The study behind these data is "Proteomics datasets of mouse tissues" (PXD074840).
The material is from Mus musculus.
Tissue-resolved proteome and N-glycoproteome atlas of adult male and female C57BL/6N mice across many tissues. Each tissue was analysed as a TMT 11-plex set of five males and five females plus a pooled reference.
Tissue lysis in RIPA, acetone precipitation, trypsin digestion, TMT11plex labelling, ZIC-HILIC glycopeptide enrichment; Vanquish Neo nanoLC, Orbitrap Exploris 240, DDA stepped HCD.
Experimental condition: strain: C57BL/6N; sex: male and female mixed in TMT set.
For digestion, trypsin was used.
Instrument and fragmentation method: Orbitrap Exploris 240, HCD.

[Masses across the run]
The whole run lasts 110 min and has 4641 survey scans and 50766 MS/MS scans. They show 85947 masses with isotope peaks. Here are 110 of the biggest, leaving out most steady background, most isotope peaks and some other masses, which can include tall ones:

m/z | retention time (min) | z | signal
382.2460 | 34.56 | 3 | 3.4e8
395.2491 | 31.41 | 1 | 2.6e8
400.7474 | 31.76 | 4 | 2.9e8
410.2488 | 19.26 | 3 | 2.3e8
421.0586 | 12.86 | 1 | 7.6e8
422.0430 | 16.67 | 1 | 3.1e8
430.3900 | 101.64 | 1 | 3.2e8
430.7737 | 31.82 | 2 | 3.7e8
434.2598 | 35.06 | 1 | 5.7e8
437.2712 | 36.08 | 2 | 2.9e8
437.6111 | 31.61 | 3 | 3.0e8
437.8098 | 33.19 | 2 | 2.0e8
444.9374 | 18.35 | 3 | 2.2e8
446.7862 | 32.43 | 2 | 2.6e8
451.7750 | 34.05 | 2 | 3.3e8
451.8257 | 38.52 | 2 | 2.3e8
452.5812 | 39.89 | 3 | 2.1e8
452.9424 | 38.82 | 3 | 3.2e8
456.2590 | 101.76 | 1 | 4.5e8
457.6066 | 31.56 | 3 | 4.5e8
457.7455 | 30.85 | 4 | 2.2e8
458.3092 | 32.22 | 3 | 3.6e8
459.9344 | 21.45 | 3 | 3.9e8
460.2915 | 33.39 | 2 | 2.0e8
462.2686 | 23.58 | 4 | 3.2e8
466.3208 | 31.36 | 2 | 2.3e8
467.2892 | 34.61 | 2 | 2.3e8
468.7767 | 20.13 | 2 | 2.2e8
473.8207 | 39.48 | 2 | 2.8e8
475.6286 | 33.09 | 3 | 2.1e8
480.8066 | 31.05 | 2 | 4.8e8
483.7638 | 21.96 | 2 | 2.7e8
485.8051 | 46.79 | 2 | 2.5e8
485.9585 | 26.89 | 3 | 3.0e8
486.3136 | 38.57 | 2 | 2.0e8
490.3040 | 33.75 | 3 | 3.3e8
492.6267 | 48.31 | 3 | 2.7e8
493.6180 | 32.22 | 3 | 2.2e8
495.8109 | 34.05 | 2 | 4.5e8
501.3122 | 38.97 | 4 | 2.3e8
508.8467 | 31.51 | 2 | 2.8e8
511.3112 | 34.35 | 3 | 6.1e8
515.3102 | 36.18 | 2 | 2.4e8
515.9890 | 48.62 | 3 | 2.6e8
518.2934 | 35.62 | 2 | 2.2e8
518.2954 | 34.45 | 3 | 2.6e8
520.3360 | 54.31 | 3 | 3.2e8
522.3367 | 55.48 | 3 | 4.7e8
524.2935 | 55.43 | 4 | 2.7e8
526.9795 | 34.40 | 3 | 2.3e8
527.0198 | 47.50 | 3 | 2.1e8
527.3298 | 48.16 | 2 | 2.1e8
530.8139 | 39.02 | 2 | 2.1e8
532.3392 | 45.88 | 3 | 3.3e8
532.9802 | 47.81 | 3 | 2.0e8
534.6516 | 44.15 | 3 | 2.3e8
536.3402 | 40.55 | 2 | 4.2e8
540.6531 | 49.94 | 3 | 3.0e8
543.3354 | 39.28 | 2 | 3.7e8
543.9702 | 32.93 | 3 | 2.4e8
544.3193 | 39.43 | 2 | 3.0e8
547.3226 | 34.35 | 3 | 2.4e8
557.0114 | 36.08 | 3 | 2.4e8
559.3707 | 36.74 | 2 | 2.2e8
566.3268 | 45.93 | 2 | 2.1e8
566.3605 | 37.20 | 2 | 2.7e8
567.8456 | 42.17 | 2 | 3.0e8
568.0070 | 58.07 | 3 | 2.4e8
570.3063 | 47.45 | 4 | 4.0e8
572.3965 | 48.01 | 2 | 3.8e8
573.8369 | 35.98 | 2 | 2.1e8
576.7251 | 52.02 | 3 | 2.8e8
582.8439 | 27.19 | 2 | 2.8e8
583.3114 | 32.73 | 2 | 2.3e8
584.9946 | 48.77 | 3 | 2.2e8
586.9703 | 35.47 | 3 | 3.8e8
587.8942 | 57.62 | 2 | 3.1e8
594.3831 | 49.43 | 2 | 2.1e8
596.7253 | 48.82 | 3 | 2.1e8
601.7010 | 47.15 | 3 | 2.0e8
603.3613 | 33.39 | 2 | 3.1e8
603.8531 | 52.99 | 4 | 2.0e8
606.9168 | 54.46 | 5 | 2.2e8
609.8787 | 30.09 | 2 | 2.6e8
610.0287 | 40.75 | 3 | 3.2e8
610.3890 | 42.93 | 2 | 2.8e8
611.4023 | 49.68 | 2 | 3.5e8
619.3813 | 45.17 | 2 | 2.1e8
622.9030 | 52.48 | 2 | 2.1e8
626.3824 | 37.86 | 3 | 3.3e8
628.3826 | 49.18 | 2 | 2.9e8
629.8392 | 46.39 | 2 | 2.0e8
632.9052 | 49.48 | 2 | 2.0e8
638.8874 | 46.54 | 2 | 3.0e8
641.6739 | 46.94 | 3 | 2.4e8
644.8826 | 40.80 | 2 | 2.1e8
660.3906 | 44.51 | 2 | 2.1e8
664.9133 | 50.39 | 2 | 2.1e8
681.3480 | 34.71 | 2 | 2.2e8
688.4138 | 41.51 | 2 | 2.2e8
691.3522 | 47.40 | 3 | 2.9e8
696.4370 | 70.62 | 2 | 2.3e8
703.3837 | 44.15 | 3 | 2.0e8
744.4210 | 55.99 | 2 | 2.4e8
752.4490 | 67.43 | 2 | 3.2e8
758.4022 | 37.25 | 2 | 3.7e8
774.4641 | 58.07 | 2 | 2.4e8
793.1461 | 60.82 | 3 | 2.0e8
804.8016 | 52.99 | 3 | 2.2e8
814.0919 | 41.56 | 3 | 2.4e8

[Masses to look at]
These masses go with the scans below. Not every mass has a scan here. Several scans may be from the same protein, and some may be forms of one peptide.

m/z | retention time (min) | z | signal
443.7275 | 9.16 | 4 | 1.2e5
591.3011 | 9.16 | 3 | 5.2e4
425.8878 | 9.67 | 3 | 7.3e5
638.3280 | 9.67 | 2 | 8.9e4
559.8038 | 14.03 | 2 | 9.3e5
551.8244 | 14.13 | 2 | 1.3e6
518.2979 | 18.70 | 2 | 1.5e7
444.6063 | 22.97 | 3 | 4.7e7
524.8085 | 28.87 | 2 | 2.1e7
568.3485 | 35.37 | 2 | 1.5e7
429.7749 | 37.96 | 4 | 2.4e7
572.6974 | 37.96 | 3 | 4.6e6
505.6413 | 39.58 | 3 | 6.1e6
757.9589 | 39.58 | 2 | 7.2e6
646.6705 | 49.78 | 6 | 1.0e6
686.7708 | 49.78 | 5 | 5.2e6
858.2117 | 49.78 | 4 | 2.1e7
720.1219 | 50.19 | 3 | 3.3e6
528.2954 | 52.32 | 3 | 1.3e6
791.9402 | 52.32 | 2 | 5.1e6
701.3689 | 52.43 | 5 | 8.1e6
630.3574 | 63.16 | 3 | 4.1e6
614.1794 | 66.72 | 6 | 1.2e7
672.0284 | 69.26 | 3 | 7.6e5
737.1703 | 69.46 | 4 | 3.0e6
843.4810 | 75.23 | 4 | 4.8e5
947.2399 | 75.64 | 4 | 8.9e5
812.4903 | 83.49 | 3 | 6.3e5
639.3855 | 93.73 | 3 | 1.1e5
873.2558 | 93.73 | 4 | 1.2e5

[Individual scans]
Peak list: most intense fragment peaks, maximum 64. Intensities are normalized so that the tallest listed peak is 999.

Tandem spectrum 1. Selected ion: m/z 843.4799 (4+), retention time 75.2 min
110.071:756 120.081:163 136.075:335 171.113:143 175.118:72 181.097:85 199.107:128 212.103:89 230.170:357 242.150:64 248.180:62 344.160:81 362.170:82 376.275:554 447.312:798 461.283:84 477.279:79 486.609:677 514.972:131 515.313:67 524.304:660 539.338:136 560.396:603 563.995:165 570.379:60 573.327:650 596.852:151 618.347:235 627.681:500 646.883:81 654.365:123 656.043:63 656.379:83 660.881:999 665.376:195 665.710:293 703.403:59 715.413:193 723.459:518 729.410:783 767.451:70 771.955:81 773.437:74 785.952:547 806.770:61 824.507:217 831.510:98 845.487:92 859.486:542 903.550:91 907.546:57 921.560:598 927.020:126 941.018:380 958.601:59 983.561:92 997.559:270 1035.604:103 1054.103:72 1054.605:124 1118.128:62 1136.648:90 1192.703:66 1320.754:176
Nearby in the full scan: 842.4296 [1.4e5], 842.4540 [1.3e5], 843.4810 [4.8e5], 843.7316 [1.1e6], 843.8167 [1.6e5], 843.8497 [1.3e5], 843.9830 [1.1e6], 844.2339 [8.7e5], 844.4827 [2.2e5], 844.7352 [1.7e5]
Peptide: (tmt)-EK(tmt)LEAYQHLFYLLQTNPTYLAK(tmt)
Estimated probability: 99%
Close rivals: nothing close
From: Ras GTPase-activating-like protein IQGAP1 (Iqgap1, Q9JKF1)
Explained peaks: {"b7^2": 660.881, "y2": 447.312, "b8^2": 729.410, "imm. H": 110.071, "b8^3": 486.609, "b9^3": 524.304, "b10^3": 573.327, "y3": 560.396, "y6": 921.560, "y1": 376.275, "b9^2": 785.952, "b10^2": 859.486, "y4": 723.459, "b11^3": 627.681, "b11^2": 941.018, "tag ion": 230.170, "imm. Y": 136.075, "b12^3 iso1": 665.710, "b12^2": 997.559, "y5": 824.507, "b12^3": 665.376, "b7": 1320.754, "imm. F": 120.081, "b6^2": 596.852, "int PT-28": 171.113, "int PT": 199.107, "b13^2 iso1": 1054.605, "y7": 1035.604, "y6-18": 903.550, "y8": 1136.648, "int NP": 212.103, "int PT-18": 181.097, "y6^2": 461.283, "int PTY": 362.170, "int PTY-18": 344.160, "b13^2": 1054.103, "b6": 1192.703, "int LQ": 242.150, "b14^2": 1118.128, "b4": 958.601}

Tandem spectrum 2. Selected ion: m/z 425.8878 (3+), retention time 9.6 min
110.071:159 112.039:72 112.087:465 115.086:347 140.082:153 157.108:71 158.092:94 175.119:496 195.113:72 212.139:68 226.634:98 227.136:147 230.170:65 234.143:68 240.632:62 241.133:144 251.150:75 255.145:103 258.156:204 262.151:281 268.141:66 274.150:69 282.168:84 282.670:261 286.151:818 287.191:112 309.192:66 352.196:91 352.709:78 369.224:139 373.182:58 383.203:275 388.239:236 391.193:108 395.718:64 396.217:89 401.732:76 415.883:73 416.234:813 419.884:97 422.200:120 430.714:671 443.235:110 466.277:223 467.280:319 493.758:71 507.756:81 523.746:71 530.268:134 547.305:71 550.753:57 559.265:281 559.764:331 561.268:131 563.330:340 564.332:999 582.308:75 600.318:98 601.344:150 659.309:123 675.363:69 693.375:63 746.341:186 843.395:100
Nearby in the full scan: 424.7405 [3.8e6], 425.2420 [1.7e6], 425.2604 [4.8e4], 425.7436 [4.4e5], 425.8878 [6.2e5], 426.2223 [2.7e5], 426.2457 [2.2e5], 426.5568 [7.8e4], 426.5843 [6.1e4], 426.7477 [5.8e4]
Peptide: (tmt)-GEPSERESR
Estimated probability: 99%
Close rivals: nothing close
From: Glutamine amidotransferase-like class 1 domain-containing protein 3, mitochondrial (Gatd3, Q9D172)
Explained peaks: {"b2": 416.234, "y7^2": 430.714, "y1": 175.119, "imm. R-17": 112.087, "y2": 262.151, "a2": 388.239, "y6-17": 746.341, "y4-17": 530.268, "y5-17": 659.309, "y7-17^2": 422.200, "b1": 287.191, "b6^2": 443.235, "y3": 391.193, "y7-17": 843.395, "b4": 600.318, "p-18^3": 419.884, "y1-17": 158.092, "b7^2": 507.756, "b4-18": 582.308, "y1-18": 157.108, "y4^2": 274.150, "tag ion": 230.170, "y3-18": 373.182}

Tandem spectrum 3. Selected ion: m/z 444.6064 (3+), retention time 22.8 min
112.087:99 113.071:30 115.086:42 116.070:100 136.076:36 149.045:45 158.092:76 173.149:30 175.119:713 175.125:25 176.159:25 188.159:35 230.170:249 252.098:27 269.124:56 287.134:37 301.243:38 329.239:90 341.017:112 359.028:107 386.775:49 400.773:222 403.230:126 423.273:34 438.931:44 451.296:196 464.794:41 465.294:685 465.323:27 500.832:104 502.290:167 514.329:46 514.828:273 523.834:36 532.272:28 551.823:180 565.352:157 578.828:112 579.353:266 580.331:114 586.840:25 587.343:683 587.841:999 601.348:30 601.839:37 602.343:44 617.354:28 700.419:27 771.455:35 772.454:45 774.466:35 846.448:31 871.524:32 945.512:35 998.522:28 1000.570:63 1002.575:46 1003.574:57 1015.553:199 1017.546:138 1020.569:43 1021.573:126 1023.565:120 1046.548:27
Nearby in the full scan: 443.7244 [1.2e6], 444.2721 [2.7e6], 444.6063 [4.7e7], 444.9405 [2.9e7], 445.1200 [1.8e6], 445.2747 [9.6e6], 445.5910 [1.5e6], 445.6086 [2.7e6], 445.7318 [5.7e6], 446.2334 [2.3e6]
Peptide: (tmt)-VNK(tmt)EVER
Estimated probability: 95%
Close rivals: nothing close
From: Glutamine amidotransferase-like class 1 domain-containing protein 3, mitochondrial (Gatd3, Q9D172)
Explained peaks: {"y1": 175.119, "b4^2": 465.294, "b5^2": 514.828, "b6^2": 579.353, "tag ion": 230.170, "b3^2": 400.773, "y6^2": 502.290, "y3": 403.230, "imm. R-17": 112.087, "b1": 329.239, "y1-17": 158.092, "y6": 1003.574, "p-17^3": 438.931, "a1": 301.243, "y2-17": 287.134, "y5-18": 871.524, "int NK(tmt)E": 601.348, "y4": 532.272, "int NK(tmt)EV": 700.419}

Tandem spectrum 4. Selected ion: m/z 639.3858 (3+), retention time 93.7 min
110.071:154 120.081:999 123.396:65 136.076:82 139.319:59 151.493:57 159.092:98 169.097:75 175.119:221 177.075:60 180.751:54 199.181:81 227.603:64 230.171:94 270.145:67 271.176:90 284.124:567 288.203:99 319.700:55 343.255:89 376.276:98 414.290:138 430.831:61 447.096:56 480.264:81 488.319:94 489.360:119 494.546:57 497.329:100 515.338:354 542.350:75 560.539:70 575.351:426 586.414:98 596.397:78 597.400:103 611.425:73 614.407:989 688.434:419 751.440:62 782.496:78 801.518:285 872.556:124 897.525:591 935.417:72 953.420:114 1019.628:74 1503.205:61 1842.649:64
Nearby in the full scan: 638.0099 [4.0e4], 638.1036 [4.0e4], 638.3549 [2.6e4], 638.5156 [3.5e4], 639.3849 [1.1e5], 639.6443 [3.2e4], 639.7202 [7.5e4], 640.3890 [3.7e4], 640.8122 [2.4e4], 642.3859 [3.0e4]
Peptide: (tmt)-LATVPADFALLSSLLR
Estimated probability: 99%
Close rivals: nothing close
From: Leucine-rich repeat-containing protein 40 (Lrrc40, Q9CRC8)
Explained peaks: {"imm. F": 120.081, "b4": 614.407, "b7": 897.525, "int PAD": 284.124, "y5": 575.351, "y6": 688.434, "b3": 515.338, "y7": 801.518, "y1": 175.119, "b2": 414.290, "y8": 872.556, "b3-18": 497.329, "y2": 288.203, "a4": 586.414, "tag ion": 230.171, "y4": 488.319, "y2-17": 271.176, "b1": 343.255, "b6": 782.496, "b4-18": 596.397, "int PA": 169.097, "y9": 1019.628}

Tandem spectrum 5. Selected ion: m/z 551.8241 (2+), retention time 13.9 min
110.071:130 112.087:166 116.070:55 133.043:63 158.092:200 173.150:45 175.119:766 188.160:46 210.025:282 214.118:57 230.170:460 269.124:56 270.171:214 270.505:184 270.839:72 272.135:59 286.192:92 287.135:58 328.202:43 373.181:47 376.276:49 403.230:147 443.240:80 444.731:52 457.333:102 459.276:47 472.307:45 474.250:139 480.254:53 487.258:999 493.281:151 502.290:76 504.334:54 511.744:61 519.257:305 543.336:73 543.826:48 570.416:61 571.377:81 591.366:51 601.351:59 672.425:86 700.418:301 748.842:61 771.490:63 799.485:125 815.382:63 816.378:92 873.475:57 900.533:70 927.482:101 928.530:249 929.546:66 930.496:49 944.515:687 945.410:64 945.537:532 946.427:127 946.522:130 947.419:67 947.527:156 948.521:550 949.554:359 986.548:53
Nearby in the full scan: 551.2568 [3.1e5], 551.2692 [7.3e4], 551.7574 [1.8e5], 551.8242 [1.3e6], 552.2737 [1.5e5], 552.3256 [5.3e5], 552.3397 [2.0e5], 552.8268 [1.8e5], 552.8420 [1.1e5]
Relative to scan 3, this peptide measures about 229.16 Da lighter. Shared peaks include that scan's y1, y3 and y6^2.
Peptide: VNK(tmt)EVER
Estimated probability: 98%
Close rivals: nothing close
From: Glutamine amidotransferase-like class 1 domain-containing protein 3, mitochondrial (Gatd3, Q9D172)
Explained peaks: {"y1": 175.119, "tag ion": 230.170, "b4": 700.418, "b6": 928.530, "y1-17": 158.092, "imm. R-17": 112.087, "y6-18^2": 493.281, "y3": 403.230, "b5": 799.485, "a4": 672.425, "b3": 571.377, "y6^2": 502.290, "a6": 900.533, "a5": 771.490, "int NK(tmt)E": 601.351, "y2-17": 287.135, "b2": 214.118, "y6-17": 986.548}

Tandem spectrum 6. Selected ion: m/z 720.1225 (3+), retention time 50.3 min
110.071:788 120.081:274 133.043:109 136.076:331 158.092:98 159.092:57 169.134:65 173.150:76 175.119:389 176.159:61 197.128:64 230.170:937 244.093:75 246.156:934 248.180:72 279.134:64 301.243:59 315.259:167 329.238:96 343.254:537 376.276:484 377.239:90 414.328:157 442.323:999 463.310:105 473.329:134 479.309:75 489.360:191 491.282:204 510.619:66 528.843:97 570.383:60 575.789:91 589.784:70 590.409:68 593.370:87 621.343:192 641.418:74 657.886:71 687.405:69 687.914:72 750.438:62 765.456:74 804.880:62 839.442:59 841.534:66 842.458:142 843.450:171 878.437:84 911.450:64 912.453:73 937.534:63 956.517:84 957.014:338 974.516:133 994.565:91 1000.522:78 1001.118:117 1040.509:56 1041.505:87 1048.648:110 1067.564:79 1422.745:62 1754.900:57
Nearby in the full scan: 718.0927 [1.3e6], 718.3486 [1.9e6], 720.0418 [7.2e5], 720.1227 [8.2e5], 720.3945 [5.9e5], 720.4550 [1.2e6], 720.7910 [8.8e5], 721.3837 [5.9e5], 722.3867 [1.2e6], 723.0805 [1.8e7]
Peptide: (tmt)-VLQATVVAVGSGGK(tmt)GK(tmt)
Estimated probability: 90%
Close rivals: nothing close
From: 10 kDa heat shock protein, mitochondrial (Hspe1, Q64433)
Explained peaks: {"b2": 442.323, "tag ion": 230.170, "y1": 376.276, "a2": 414.328, "y7": 1048.648, "b1": 329.238, "b4": 641.418, "b6": 841.534, "b3": 570.383, "a1": 301.243}

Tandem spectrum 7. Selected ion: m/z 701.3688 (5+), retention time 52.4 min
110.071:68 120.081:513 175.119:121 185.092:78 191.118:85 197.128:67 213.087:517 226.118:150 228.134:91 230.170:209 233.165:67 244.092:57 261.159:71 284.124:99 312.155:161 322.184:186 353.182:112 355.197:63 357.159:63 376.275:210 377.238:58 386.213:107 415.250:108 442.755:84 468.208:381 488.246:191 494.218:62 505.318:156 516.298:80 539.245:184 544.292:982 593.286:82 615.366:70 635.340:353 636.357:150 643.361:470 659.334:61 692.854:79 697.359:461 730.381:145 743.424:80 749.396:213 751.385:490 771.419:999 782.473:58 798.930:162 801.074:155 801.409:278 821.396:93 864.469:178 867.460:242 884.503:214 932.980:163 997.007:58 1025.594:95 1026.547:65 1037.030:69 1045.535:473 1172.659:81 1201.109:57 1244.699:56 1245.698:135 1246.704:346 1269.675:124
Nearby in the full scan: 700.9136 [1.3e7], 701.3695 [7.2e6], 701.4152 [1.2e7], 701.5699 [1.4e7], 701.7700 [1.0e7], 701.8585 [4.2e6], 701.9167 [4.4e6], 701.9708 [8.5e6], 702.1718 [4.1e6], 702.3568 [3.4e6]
Peptide: (tmt)-GGAEVQIFAPDVPQMHVIDHTK(tmt)GEPSER
Estimated probability: 99%
Close rivals: nothing close
From: Glutamine amidotransferase-like class 1 domain-containing protein 3, mitochondrial (Gatd3, Q9D172)
Explained peaks: {"b6": 771.419, "b4": 544.292, "int PD": 213.087, "imm. F": 120.081, "y16^2": 1045.535, "b5": 643.361, "y16^3": 697.359, "y9^2": 635.340, "y19^3 iso1": 801.409, "y13^2": 867.460, "b7": 884.503, "y11^2": 749.396, "tag ion": 230.170, "y4": 488.246, "y14^2": 932.980, "y12^2": 798.930, "int PDV": 312.155, "y19^3": 801.074, "int PQ": 226.118, "y17^3": 730.381, "y9": 1269.675, "y1": 175.119, "b3": 415.250, "int APD": 284.124, "int VQ": 228.134, "int PQMHV": 593.286, "a4": 516.298, "a6": 743.424, "y10^2": 692.854, "int PS": 185.092, "int IF": 261.159, "a5": 615.366, "y16-17^2": 1037.030, "imm. H": 110.071, "int IF-28": 233.165, "int VP": 197.128, "int PQM": 357.159, "int PQMH": 494.218, "y15^2": 997.007, "y19^2": 1201.109}

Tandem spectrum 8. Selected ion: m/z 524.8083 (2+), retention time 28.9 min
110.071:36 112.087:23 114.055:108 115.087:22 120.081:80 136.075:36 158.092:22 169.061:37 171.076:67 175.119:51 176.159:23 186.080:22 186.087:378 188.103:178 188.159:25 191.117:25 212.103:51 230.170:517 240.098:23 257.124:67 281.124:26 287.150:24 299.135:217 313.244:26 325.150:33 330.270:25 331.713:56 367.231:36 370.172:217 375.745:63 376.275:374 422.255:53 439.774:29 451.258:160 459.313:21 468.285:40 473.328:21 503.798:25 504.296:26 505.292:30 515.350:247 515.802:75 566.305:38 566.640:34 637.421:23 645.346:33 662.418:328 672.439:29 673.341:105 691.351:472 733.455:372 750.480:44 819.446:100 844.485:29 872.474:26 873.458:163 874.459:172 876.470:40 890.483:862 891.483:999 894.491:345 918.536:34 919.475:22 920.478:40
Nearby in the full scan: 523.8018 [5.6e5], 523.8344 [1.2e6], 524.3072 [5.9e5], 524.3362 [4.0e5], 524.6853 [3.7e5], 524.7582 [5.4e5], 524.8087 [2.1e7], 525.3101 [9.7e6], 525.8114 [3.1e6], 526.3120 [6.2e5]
Peptide: (ac)-AGQAFRK(tmt)
Estimated probability: 99%
Close rivals: nothing close
From: 10 kDa heat shock protein, mitochondrial (Hspe1, Q64433)
Explained peaks: {"tag ion": 230.170, "y1": 376.275, "y4-17": 733.455, "y3-17": 662.418, "y2-17": 515.350, "b3": 299.135, "b4": 370.172, "b1": 114.055, "b6": 673.341, "imm. F": 120.081, "p-18^2": 515.802, "b2": 171.076, "int GQA": 257.124, "y4^2": 375.745, "y4": 750.480, "y6^2": 468.285, "y4-17^2": 367.231, "y6-17": 918.536, "a6": 645.346, "y5^2": 439.774, "b3-18": 281.124, "imm. R-17": 112.087}

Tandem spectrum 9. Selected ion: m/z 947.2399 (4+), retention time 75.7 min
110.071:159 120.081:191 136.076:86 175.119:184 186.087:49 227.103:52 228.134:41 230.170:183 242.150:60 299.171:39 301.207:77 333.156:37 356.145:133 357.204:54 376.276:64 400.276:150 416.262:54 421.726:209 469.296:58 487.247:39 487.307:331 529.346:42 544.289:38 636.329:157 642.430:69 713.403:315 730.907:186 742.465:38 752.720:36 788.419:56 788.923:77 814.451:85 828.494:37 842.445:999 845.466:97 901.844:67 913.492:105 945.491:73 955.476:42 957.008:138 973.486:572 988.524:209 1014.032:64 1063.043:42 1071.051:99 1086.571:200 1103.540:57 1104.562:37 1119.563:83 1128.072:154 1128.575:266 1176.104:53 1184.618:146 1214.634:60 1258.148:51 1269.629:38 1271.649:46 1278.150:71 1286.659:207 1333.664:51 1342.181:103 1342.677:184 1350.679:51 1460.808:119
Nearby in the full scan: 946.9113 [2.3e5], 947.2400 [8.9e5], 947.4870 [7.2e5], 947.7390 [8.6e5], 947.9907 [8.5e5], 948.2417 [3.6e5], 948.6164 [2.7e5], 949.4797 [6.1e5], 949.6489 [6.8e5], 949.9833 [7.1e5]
Peptide: (tmt)-AVSPEEMLQGFLNNNSHLDK(tmt)DC(cam)GELILQR
Estimated probability: 99%
Close rivals: nothing close
From: Serine hydrolase-like protein (Serhl, Q9EPB5)
Explained peaks: {"b6": 842.445, "b7": 973.486, "b3": 487.307, "b5": 713.403, "y17^2 iso1": 1128.575, "y8": 988.524, "y20^2": 1286.659, "b8": 1086.571, "imm. F": 120.081, "y10^2": 730.907, "y1": 175.119, "tag ion": 230.170, "imm. H": 110.071, "y17^2": 1128.072, "b2": 400.276, "y18^2": 1184.618, "y14^2": 957.008, "int PEE": 356.145, "y10": 1460.808, "y13^2": 913.492, "y16^2": 1071.051, "a6": 814.451, "y17-17^2": 1119.563, "y11^2 iso1": 788.923, "b1": 301.207, "a7": 945.491, "y20-17^2": 1278.150, "y5": 642.430, "y15^2": 1014.032, "int LQ": 242.150, "b9": 1214.634, "b3-18": 469.296, "y9": 1103.540, "y11^2": 788.419, "y3": 416.262, "y18-17^2": 1176.104, "int PE": 227.103, "y19^2": 1258.148, "y21^2": 1350.679, "int QG": 186.087, "b10": 1271.649, "y4": 529.346, "b7-18": 955.476, "int LN": 228.134, "int LQG": 299.171, "y7": 828.494, "int QGF": 333.156}

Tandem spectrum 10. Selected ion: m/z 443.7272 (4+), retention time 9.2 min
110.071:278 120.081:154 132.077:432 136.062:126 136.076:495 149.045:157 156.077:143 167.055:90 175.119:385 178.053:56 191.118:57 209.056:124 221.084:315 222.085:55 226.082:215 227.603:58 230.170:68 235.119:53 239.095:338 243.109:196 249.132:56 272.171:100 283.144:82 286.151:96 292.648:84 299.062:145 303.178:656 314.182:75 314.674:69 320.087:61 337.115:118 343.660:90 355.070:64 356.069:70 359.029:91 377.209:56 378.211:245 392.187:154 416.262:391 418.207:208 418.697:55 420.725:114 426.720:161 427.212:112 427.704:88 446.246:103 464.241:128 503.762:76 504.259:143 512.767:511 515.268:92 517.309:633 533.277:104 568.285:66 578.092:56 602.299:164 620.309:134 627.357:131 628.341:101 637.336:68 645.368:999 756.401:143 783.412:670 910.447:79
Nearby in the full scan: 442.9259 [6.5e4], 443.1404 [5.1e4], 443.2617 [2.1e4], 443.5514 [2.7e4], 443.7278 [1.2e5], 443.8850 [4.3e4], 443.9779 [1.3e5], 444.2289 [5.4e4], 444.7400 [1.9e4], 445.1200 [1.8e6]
Peptide: (tmt)-DTSSQPSSTSHRPR
Estimated probability: 99%
Close rivals: nothing close
From: WD repeat and FYVE domain-containing protein 3 (Wdfy3, Q6VNB8)
Explained peaks: {"y9^2": 512.767, "y1": 175.119, "imm. H": 110.071, "b4-18": 602.299, "y9-17^2": 504.259, "b4": 620.309, "y8^2": 464.241, "y7^2": 420.725, "b3": 533.277, "b2": 446.246, "y2": 272.171, "b3-18": 515.268, "y8-17": 910.447, "y9-18^2": 503.762, "tag ion": 230.170, "y10-17^2": 568.285, "y6^2": 377.209}

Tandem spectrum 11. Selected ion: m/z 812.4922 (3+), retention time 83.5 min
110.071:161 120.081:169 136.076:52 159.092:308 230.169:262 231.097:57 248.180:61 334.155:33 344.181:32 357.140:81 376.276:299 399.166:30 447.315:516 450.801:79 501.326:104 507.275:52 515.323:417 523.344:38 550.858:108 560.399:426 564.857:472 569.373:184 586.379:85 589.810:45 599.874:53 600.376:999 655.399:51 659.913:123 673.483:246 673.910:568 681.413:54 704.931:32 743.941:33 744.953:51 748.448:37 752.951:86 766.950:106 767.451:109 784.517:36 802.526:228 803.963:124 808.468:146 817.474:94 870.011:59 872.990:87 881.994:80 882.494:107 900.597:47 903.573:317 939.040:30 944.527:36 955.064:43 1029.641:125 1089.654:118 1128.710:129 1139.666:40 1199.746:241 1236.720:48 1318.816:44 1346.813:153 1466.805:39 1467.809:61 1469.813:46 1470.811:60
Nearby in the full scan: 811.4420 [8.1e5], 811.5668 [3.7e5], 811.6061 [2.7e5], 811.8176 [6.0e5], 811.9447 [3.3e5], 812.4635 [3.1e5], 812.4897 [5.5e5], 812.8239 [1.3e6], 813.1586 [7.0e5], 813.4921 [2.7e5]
Peptide: (tmt)-LK(tmt)AEEVAFWTELLAK(tmt)
Estimated probability: 99%
Close rivals: nothing close
From: Carboxylesterase 1C (Ces1c, P23953)
Explained peaks: {"b7^2": 600.376, "b8^2": 673.910, "y2": 447.315, "b6^2": 564.857, "y3": 560.399, "b5^2": 515.323, "y6": 903.573, "imm. W": 159.092, "y1": 376.276, "tag ion": 230.169, "y4": 673.483, "b7": 1199.746, "y5": 802.526, "imm. F": 120.081, "b8": 1346.813, "b10-18^2": 808.468, "b6": 1128.710, "b5": 1029.641, "y7": 1089.654, "b9^2 iso1": 767.451, "b11^2 iso1": 882.494, "b9^2": 766.950, "b10^2": 817.474, "b11-18^2": 872.990, "b11^2": 881.994, "b4^2": 450.801, "int TE": 231.097, "y8": 1236.720, "b4": 900.597, "a8": 1318.816, "y5-18": 784.517, "int FW": 334.155, "int TEL": 344.181}

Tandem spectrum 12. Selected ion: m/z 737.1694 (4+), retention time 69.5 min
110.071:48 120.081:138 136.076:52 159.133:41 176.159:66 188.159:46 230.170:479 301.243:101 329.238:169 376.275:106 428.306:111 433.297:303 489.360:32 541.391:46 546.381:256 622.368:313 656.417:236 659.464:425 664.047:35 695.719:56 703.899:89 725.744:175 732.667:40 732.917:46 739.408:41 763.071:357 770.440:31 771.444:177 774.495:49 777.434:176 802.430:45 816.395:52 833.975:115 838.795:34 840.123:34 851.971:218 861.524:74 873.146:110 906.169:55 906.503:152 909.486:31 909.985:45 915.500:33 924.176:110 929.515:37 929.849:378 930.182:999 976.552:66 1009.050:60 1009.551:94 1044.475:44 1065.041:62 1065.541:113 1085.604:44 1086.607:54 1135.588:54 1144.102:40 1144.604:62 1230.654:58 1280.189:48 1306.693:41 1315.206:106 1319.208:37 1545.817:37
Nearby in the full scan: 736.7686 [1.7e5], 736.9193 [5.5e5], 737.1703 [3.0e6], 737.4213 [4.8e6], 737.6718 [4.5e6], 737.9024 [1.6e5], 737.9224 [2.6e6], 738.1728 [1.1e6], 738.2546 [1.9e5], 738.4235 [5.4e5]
Peptide: (tmt)-VVLDDK(tmt)DYFLFRDSDILGK(tmt)
Estimated probability: 99%
Close rivals: nothing close
From: 10 kDa heat shock protein, mitochondrial (Hspe1, Q64433)
Explained peaks: {"tag ion": 230.170, "y4": 659.464, "b15^3": 763.071, "b7^2": 622.368, "y2": 433.297, "y3": 546.381, "b4": 656.417, "y12^2": 851.971, "b5": 771.444, "b9^2": 777.434, "y14^3": 725.744, "b1": 329.238, "imm. F": 120.081, "b10^2": 833.975, "b2": 428.306, "y18^3": 873.146, "y1": 376.275, "a1": 301.243, "b8^2": 703.899, "y6": 861.524, "y7": 976.552, "b15^2 iso1": 1144.604, "b13^3": 695.719, "b15-17^2": 1135.588, "imm. Y": 136.076, "y5": 774.495, "b3": 541.391, "p-17^4": 732.917, "y13^2 iso1": 909.985, "y16^3": 802.430, "b15^2": 1144.102, "p-18^4": 732.667, "y17^3": 840.123, "y13^2": 909.486, "y11^2": 770.440}

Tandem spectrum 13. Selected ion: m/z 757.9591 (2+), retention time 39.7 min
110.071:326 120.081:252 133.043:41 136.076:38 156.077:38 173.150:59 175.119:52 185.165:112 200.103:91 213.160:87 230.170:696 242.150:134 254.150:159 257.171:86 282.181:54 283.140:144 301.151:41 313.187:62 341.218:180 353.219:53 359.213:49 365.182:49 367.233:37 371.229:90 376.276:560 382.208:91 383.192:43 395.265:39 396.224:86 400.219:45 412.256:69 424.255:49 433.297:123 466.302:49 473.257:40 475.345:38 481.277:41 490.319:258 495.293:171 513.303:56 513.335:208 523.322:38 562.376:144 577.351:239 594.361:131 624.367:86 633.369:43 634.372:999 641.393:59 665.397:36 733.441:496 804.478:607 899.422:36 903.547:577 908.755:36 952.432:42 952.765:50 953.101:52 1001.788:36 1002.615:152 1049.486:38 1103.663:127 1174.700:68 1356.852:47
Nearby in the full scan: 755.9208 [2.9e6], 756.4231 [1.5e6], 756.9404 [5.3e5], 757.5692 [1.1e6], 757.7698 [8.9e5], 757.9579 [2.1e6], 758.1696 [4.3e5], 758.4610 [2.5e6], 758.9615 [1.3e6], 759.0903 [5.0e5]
Peptide: VLQATVVAVGSGGK(tmt)
Estimated probability: 99%
Close rivals: nothing close
From: 10 kDa heat shock protein, mitochondrial (Hspe1, Q64433)
Explained peaks: {"y5": 634.372, "tag ion": 230.170, "y7": 804.478, "y8": 903.547, "y1": 376.276, "y6": 733.441, "y3": 490.319, "y4": 577.351, "b3": 341.218, "b5-18": 495.293, "y9": 1002.615, "int QAT-18": 283.140, "int LQ": 242.150, "b6-18": 594.361, "y10": 1103.663, "y2": 433.297, "a2": 185.165, "int QA": 200.103, "int ATVV": 371.229, "b2": 213.160, "b4": 412.256, "y11": 1174.700, "int LQA": 313.187, "b5": 513.303, "int QATV": 400.219, "int QAT": 301.151}

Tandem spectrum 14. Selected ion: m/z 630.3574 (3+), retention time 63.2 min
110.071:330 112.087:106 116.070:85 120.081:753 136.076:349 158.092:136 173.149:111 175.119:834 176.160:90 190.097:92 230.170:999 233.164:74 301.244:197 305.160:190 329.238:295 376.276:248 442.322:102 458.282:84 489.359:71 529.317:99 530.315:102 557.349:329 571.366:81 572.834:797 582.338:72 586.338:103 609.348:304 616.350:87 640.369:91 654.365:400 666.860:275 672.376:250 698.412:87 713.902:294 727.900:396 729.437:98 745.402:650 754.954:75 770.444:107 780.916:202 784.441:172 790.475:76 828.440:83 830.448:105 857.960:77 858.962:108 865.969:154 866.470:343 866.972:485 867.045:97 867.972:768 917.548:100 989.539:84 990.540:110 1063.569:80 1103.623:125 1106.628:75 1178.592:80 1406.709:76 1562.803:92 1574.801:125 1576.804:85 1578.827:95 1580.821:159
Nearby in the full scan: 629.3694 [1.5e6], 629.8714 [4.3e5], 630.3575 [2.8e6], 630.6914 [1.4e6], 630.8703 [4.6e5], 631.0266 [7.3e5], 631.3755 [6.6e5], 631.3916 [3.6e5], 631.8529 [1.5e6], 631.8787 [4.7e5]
Peptide: (tmt)-VLDDK(tmt)DYFLFR
Estimated probability: 99%
Close rivals: nothing close
From: 10 kDa heat shock protein, mitochondrial (Hspe1, Q64433)
Explained peaks: {"tag ion": 230.170, "y1": 175.119, "b6^2": 572.834, "imm. F": 120.081, "y5": 745.402, "b7^2": 654.365, "b8^2": 727.900, "imm. Y": 136.076, "b3": 557.349, "y7^2": 609.348, "b1": 329.238, "y8^2": 666.860, "b4": 672.376, "y10^2": 780.916, "a1": 301.244, "y2-17": 305.160, "b9^2": 784.441, "y1-17": 158.092, "imm. R-17": 112.087, "b2": 442.322, "y4": 582.338}

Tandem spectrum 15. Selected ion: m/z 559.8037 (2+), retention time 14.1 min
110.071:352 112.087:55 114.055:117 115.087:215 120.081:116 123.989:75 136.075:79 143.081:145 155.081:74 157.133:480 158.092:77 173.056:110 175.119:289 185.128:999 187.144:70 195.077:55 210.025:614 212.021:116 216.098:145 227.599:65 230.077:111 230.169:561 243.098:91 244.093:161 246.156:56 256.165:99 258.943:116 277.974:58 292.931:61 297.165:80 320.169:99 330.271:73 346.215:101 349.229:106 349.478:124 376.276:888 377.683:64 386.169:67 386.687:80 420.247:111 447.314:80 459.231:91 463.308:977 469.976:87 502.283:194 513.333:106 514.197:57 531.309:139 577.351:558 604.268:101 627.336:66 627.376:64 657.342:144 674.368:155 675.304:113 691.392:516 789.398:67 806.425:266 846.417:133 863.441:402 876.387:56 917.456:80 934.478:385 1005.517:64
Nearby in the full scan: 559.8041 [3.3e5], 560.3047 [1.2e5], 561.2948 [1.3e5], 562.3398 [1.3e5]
Peptide: LAAGDNNSK(tmt)
Estimated probability: 99%
Close rivals: nothing close
From: Ras GTPase-activating-like protein IQGAP1 (Iqgap1, Q9JKF1)
Explained peaks: {"b2": 185.128, "y2": 463.308, "y1": 376.276, "tag ion": 230.169, "y3": 577.351, "y4": 691.392, "a2": 157.133, "y6": 863.441, "y7": 934.478, "y5": 806.425, "int AA-28": 115.087, "int AGD": 244.093, "y4-17": 674.368, "int AA": 143.081, "y6-17": 846.417, "int DN": 230.077, "int GD": 173.056, "b3": 256.165, "y7-17^2": 459.231, "y7-17": 917.456, "y5-17": 789.398, "y8": 1005.517}

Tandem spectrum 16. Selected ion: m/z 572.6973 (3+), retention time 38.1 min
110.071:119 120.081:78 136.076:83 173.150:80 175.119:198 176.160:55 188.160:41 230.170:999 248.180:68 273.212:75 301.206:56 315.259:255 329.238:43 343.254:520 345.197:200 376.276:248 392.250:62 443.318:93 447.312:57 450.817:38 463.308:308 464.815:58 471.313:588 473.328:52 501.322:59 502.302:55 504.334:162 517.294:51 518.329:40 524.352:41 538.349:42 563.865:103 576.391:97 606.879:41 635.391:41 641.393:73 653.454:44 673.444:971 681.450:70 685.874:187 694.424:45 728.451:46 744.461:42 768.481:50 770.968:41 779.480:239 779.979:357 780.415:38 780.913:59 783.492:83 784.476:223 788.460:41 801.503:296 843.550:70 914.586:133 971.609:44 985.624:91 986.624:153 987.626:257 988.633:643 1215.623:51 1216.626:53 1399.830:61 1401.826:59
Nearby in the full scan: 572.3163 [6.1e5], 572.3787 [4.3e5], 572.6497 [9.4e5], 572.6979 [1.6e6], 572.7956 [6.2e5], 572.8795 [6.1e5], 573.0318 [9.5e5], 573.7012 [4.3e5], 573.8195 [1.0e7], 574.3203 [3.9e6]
Peptide: (tmt)-VLK(tmt)EFHGAK(tmt)
Estimated probability: 90%
Close rivals: nothing close
From: Glutamine amidotransferase-like class 1 domain-containing protein 3, mitochondrial (Gatd3, Q9D172)
Explained peaks: {"tag ion": 230.170, "y1": 376.276, "y3": 504.334, "imm. H": 110.071, "imm. F": 120.081, "y4": 641.393, "b4^2": 464.815, "y2": 447.312, "y8^2": 694.424, "b1": 329.238, "b5^2": 538.349, "y5": 788.460, "b7^2": 635.391, "b6^2": 606.879}

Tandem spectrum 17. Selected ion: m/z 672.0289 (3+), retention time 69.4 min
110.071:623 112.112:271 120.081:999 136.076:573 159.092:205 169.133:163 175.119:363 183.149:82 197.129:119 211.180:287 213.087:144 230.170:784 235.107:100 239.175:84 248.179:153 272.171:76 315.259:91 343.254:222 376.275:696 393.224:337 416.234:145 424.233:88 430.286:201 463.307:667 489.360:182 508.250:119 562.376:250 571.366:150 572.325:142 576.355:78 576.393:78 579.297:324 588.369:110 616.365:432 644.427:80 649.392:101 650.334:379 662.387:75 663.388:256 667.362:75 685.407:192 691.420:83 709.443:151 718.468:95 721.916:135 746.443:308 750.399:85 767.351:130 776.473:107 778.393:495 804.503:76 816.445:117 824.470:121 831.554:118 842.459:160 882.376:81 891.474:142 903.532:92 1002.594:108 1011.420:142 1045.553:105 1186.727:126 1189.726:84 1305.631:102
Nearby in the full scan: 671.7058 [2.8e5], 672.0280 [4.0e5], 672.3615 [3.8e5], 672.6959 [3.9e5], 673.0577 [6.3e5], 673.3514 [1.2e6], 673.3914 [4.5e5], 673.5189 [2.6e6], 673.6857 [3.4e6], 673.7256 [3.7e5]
Peptide: (tmt)-ISWPENSFDFVSK(tmt)
Estimated probability: 99%
Close rivals: nothing close
From: Serine hydrolase-like protein (Serhl, Q9EPB5)
Explained peaks: {"imm. F": 120.081, "tag ion": 230.170, "y1": 376.275, "y2": 463.307, "b3": 616.365, "y3": 562.376, "b1": 343.254, "imm. W": 159.092, "b2": 430.286, "b5": 842.459, "y4": 709.443, "y5": 824.470, "a3": 588.369, "b9": 1305.631, "a1": 315.259}

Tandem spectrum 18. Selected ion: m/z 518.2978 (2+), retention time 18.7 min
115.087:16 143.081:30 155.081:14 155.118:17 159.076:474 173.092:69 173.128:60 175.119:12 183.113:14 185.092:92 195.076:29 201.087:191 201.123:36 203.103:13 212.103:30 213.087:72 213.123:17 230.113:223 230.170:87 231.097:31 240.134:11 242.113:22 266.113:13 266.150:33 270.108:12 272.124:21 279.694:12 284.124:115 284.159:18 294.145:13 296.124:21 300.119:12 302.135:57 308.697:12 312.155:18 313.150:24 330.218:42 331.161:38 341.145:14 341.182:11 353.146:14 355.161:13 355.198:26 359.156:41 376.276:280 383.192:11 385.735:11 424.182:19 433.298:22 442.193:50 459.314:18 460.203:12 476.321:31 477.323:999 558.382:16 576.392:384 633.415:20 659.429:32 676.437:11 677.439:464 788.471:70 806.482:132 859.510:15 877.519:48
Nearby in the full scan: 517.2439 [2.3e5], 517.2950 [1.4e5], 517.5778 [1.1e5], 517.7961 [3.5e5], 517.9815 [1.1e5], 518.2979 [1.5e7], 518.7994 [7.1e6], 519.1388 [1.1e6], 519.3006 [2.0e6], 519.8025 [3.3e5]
Peptide: SAAETVTK(tmt)
Estimated probability: 99%
Close rivals: nothing close
From: 10 kDa heat shock protein, mitochondrial (Hspe1, Q64433)
Explained peaks: {"y2": 477.323, "b2": 159.076, "y4": 677.439, "y3": 576.392, "y1": 376.276, "b3": 230.113, "int AE": 201.087, "y5": 806.482, "int AET-18": 284.124, "tag ion": 230.170, "int ET-18": 213.087, "y5-18": 788.471, "int AE-28": 173.092, "int TV-28": 173.128, "int AET": 302.135, "b5-18": 442.193, "y6": 877.519, "y4-18^2": 330.218, "b4": 359.156, "a4": 331.161, "int TV": 201.123, "y4-18": 659.429, "int ET": 231.097, "int AA": 143.081, "b3-18": 212.103, "int AAE": 272.124, "y2-18": 459.314, "int AA-28": 115.087, "y3-18": 558.382, "y6-18": 859.510, "b4-18": 341.145, "int TV-18": 183.113, "int ET-28": 203.103, "b5": 460.203}

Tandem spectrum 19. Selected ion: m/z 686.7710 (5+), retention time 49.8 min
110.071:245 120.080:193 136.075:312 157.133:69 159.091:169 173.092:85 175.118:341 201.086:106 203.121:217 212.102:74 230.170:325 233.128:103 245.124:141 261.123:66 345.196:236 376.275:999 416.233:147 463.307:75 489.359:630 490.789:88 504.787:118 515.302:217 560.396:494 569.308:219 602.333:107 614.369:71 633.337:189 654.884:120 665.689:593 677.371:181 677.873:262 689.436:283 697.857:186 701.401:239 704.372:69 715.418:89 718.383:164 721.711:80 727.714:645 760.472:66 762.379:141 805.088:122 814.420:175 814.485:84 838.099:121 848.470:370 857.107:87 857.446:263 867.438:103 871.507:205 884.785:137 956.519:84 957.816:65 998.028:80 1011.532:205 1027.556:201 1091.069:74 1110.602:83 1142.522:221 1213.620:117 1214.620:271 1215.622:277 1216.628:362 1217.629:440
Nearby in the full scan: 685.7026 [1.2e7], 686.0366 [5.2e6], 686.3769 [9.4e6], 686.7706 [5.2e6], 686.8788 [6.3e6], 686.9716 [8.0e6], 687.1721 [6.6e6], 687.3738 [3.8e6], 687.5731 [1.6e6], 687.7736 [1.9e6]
Peptide: (tmt)-GVEVTVGHEQEEGGK(tmt)WPYAGTAEAIK(tmt)
Estimated probability: 98%
Close rivals: nothing close
From: Glutamine amidotransferase-like class 1 domain-containing protein 3, mitochondrial (Gatd3, Q9D172)
Explained peaks: {"y1": 376.275, "b16^3": 727.714, "y2": 489.359, "b15^3": 665.689, "y3": 560.396, "tag ion": 230.170, "imm. Y": 136.075, "y4": 689.436, "imm. H": 110.071, "b9^2": 569.308, "b3": 515.302, "b7": 871.507, "b10^2": 633.337, "b11^2": 697.857, "b18^3": 814.420, "imm. W": 159.091, "b12^2": 762.379, "b19^3": 838.099, "b8^2": 504.787, "int AE": 201.086, "int PY-28": 233.128, "b5": 715.418, "b20^3": 857.107, "int TA": 173.092, "b6": 814.485, "b15^2": 998.028, "b16^2": 1091.069, "b4": 614.369, "int PY": 261.123, "y5": 760.472}
Probably co-isolated: (tmt)-DAVSVFYVSR, 2+, precursor 686.38. Ions: y1 175.118, b2 416.233, b4 602.333, b5 701.401, b6 848.470, y7 857.446, y8 956.519, b7 1011.532, y9 1027.556, b8 1110.602

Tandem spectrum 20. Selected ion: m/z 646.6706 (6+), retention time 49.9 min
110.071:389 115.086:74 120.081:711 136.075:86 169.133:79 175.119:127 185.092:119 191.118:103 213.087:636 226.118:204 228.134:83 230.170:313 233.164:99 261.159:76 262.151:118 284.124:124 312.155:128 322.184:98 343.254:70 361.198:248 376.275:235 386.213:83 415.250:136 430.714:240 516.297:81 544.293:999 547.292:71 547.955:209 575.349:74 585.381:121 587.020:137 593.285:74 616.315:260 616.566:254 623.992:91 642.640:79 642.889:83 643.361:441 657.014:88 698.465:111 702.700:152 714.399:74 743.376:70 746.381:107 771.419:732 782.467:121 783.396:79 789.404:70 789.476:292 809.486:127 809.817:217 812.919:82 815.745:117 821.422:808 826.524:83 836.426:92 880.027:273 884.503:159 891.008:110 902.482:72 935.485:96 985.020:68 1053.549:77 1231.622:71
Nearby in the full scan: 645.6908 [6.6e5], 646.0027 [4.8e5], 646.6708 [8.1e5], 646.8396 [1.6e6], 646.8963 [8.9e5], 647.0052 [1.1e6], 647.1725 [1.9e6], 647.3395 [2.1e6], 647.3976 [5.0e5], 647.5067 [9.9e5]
Relative to scan 7, this peptide measures about 372.17 Da heavier. Shared peaks include that scan's b3, b4, b5, b6, b7 and y1. Moved by the same mass, divided by the ion's charge: that scan's y9^2 to 821.422 (y12^2 here), y11^2 to 935.485 (y14^2 here), y12^2 to 985.020 (y15^2 here), y13^2 to 1053.549 (y16^2 here), y16^2 to 1231.622 (y19^2 here).
Peptide: (tmt)-GGAEVQIFAPDVPQMHVIDHTK(tmt)GEPSERESR
Estimated probability: 99%
Close rivals: nothing close
From: Glutamine amidotransferase-like class 1 domain-containing protein 3, mitochondrial (Gatd3, Q9D172)
Explained peaks: {"b4": 544.293, "y12^2": 821.422, "b6": 771.419, "imm. F": 120.081, "int PD": 213.087, "b5": 643.361, "imm. H": 110.071, "tag ion": 230.170, "y7^2": 430.714, "y12^3": 547.955, "y5^3": 226.118, "b7": 884.503, "y16^3": 702.700, "b3": 415.250, "int PDV": 312.155, "y1": 175.119, "int APD": 284.124, "int PS": 185.092, "y2": 262.151, "y17^3": 746.381, "int IF-28": 233.164, "y14^2": 935.485, "y14^3": 623.992, "y15^3": 657.014, "int VQ": 228.134, "y12-17^2": 812.919, "a4": 516.297, "y16^2": 1053.549, "int IF": 261.159, "int PQMHV": 593.285, "y19^2": 1231.622, "y4": 547.292, "y15^2": 985.020}

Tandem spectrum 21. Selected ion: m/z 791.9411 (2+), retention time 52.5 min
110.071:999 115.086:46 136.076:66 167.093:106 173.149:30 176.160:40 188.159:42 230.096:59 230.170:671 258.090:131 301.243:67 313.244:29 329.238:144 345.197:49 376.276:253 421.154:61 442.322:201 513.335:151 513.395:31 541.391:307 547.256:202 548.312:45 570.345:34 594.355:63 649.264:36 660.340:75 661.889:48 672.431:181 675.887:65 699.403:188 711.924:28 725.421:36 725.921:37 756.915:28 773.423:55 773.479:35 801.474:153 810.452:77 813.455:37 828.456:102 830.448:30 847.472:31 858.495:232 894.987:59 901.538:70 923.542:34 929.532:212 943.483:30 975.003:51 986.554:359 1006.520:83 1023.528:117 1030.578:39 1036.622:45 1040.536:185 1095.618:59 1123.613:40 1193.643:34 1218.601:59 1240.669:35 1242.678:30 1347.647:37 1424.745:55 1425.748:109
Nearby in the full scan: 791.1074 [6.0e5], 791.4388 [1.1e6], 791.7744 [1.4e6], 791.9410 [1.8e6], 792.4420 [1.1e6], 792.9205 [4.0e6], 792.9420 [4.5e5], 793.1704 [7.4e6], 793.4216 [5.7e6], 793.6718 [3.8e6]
Peptide: (tmt)-DSDILGK(tmt)YVD
Estimated probability: 90%
Close rivals: nothing close
From: 10 kDa heat shock protein, mitochondrial (Hspe1, Q64433)
Explained peaks: {"tag ion": 230.170, "b3": 547.256, "y5": 810.452, "b4": 660.340, "imm. Y": 136.076, "b8^2": 675.887, "b7^2": 594.355, "b5": 773.423, "b1": 345.197, "y7": 1036.622, "b9^2 iso1": 725.921, "b9^2": 725.421, "y6": 923.542, "b6": 830.448}
Probably co-isolated: (tmt)-VLVMEGAGHPC(cam)YLDK(tmt)PDEWHK(tmt), 4+, precursor 792.92. Ions: y1 376.276, b2 442.322, y2 513.335, b3 541.391, b4 672.431, b5 801.474, y4 828.456, b6 858.495, b7 929.532, y5 943.483, b8 986.554, y6 1040.536, b9 1123.613

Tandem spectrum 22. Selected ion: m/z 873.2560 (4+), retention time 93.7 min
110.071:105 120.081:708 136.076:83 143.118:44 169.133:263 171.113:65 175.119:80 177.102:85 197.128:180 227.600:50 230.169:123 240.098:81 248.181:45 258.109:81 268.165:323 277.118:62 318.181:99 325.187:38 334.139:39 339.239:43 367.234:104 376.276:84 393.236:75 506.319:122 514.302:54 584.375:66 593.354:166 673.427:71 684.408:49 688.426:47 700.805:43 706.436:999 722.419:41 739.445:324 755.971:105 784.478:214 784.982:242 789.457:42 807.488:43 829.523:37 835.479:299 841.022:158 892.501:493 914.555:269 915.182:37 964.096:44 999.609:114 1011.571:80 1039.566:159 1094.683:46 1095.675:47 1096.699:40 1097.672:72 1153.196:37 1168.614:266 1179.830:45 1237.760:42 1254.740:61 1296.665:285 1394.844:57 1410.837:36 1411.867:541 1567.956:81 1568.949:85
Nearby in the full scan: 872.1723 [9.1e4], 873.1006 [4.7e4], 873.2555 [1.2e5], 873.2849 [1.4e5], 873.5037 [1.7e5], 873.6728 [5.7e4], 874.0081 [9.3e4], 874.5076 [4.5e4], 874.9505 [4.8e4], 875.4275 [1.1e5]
Peptide: (tmt)-YISLEGFEQPVAVFLGVPFAK(tmt)PPLGSLR
Estimated probability: 99%
Close rivals: nothing close
From: Carboxylesterase 1C (Ces1c, P23953)
Explained peaks: {"b4": 706.436, "imm. F": 120.081, "y11": 1411.867, "b6": 892.501, "y7": 739.445, "int PVA": 268.165, "b5": 835.479, "b9": 1296.665, "y15^2": 914.555, "b8": 1168.614, "int PV-28": 169.133, "y13^2 iso1": 784.982, "y13^2": 784.478, "int PV": 197.128, "b3": 593.354, "b7": 1039.566, "y14^2": 841.022, "tag ion": 230.169, "b2": 506.319, "y17^2": 999.609, "y12^2": 755.971, "int PVAV": 367.234, "int AVF": 318.181, "y13 iso1": 1568.949, "imm. Y": 136.076, "int EQ-18": 240.098, "int EQ": 258.109, "y13": 1567.956, "a7": 1011.571, "y1": 175.119, "b1": 393.236, "y19^2": 1097.672, "int PFAK(tmt)": 673.427, "y9^2": 584.375, "int VA": 171.113, "int FE": 277.118, "y11-17": 1394.844, "int PVAVF": 514.302, "b4-18": 688.426, "int VA-28": 143.118, "y16^2": 964.096, "a5": 807.488, "y7-17": 722.419, "y8": 1096.699, "int EGF": 334.139, "int QPV": 325.187, "y20-17^2": 1153.196}

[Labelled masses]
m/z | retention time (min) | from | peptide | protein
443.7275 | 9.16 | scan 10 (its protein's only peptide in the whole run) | (tmt)-DTSSQPSSTSHRPR | Wdfy3 (rests on one peptide)
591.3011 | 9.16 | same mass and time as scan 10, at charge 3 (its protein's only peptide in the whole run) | (tmt)-DTSSQPSSTSHRPR | Wdfy3 (rests on one peptide)
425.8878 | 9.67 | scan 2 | (tmt)-GEPSERESR | Gatd3
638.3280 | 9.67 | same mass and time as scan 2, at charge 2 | (tmt)-GEPSERESR | Gatd3
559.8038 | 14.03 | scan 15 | LAAGDNNSK(tmt) | Iqgap1
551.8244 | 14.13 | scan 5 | VNK(tmt)EVER | Gatd3
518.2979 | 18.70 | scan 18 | SAAETVTK(tmt) | Hspe1
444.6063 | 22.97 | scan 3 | (tmt)-VNK(tmt)EVER | Gatd3
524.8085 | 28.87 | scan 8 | (ac)-AGQAFRK(tmt) | Hspe1
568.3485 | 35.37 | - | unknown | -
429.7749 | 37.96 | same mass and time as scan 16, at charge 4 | (tmt)-VLK(tmt)EFHGAK(tmt) | Gatd3
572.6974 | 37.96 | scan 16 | (tmt)-VLK(tmt)EFHGAK(tmt) | Gatd3
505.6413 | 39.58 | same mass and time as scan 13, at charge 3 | VLQATVVAVGSGGK(tmt) | Hspe1
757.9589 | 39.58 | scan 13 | VLQATVVAVGSGGK(tmt) | Hspe1
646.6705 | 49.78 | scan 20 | (tmt)-GGAEVQIFAPDVPQMHVIDHTK(tmt)GEPSERESR | Gatd3
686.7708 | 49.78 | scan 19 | (tmt)-GVEVTVGHEQEEGGK(tmt)WPYAGTAEAIK(tmt) | Gatd3
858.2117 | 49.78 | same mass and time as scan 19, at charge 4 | (tmt)-GVEVTVGHEQEEGGK(tmt)WPYAGTAEAIK(tmt) | Gatd3
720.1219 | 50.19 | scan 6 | (tmt)-VLQATVVAVGSGGK(tmt)GK(tmt) | Hspe1
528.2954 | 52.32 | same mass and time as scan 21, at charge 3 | (tmt)-DSDILGK(tmt)YVD | Hspe1
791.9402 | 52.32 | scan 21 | (tmt)-DSDILGK(tmt)YVD | Hspe1
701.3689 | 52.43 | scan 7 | (tmt)-GGAEVQIFAPDVPQMHVIDHTK(tmt)GEPSER | Gatd3
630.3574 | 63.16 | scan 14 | (tmt)-VLDDK(tmt)DYFLFR | Hspe1
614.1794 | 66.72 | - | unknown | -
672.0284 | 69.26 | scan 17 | (tmt)-ISWPENSFDFVSK(tmt) | Serhl
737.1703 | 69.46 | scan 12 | (tmt)-VVLDDK(tmt)DYFLFRDSDILGK(tmt) | Hspe1
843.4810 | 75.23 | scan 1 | (tmt)-EK(tmt)LEAYQHLFYLLQTNPTYLAK(tmt) | Iqgap1
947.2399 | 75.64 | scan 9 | (tmt)-AVSPEEMLQGFLNNNSHLDK(tmt)DC(cam)GELILQR | Serhl
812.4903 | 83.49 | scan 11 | (tmt)-LK(tmt)AEEVAFWTELLAK(tmt) | Ces1c
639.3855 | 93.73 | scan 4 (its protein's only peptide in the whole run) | (tmt)-LATVPADFALLSSLLR | Lrrc40 (rests on one peptide)
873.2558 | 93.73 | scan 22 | (tmt)-YISLEGFEQPVAVFLGVPFAK(tmt)PPLGSLR | Ces1c

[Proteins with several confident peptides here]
- Scans 1 and 15: 2 peptides of Ras GTPase-activating-like protein IQGAP1 (Iqgap1, Q9JKF1). These scans cover residues 676-684 and 967-988 of its 1657 residues.
- Scans 2, 3, 5, 7, 16, 19 and 20: 6 peptides of Glutamine amidotransferase-like class 1 domain-containing protein 3, mitochondrial (Gatd3, Q9D172). These scans cover residues 71-101, 153-168 and 187-212 of its 266 residues.
- Scans 6, 8, 12, 13, 14, 18 and 21: 7 peptides of 10 kDa heat shock protein, mitochondrial (Hspe1, Q64433). These scans cover residues 2-8, 21-28, 41-56 and 81-102 of its 102 residues.
- Scans 9 and 17: 2 peptides of Serine hydrolase-like protein (Serhl, Q9EPB5). These scans cover residues 164-192 and 209-221 of its 311 residues.
- Scans 11 and 22: 2 peptides of Carboxylesterase 1C (Ces1c, P23953). These scans cover residues 37-64 and 526-540 of its 554 residues.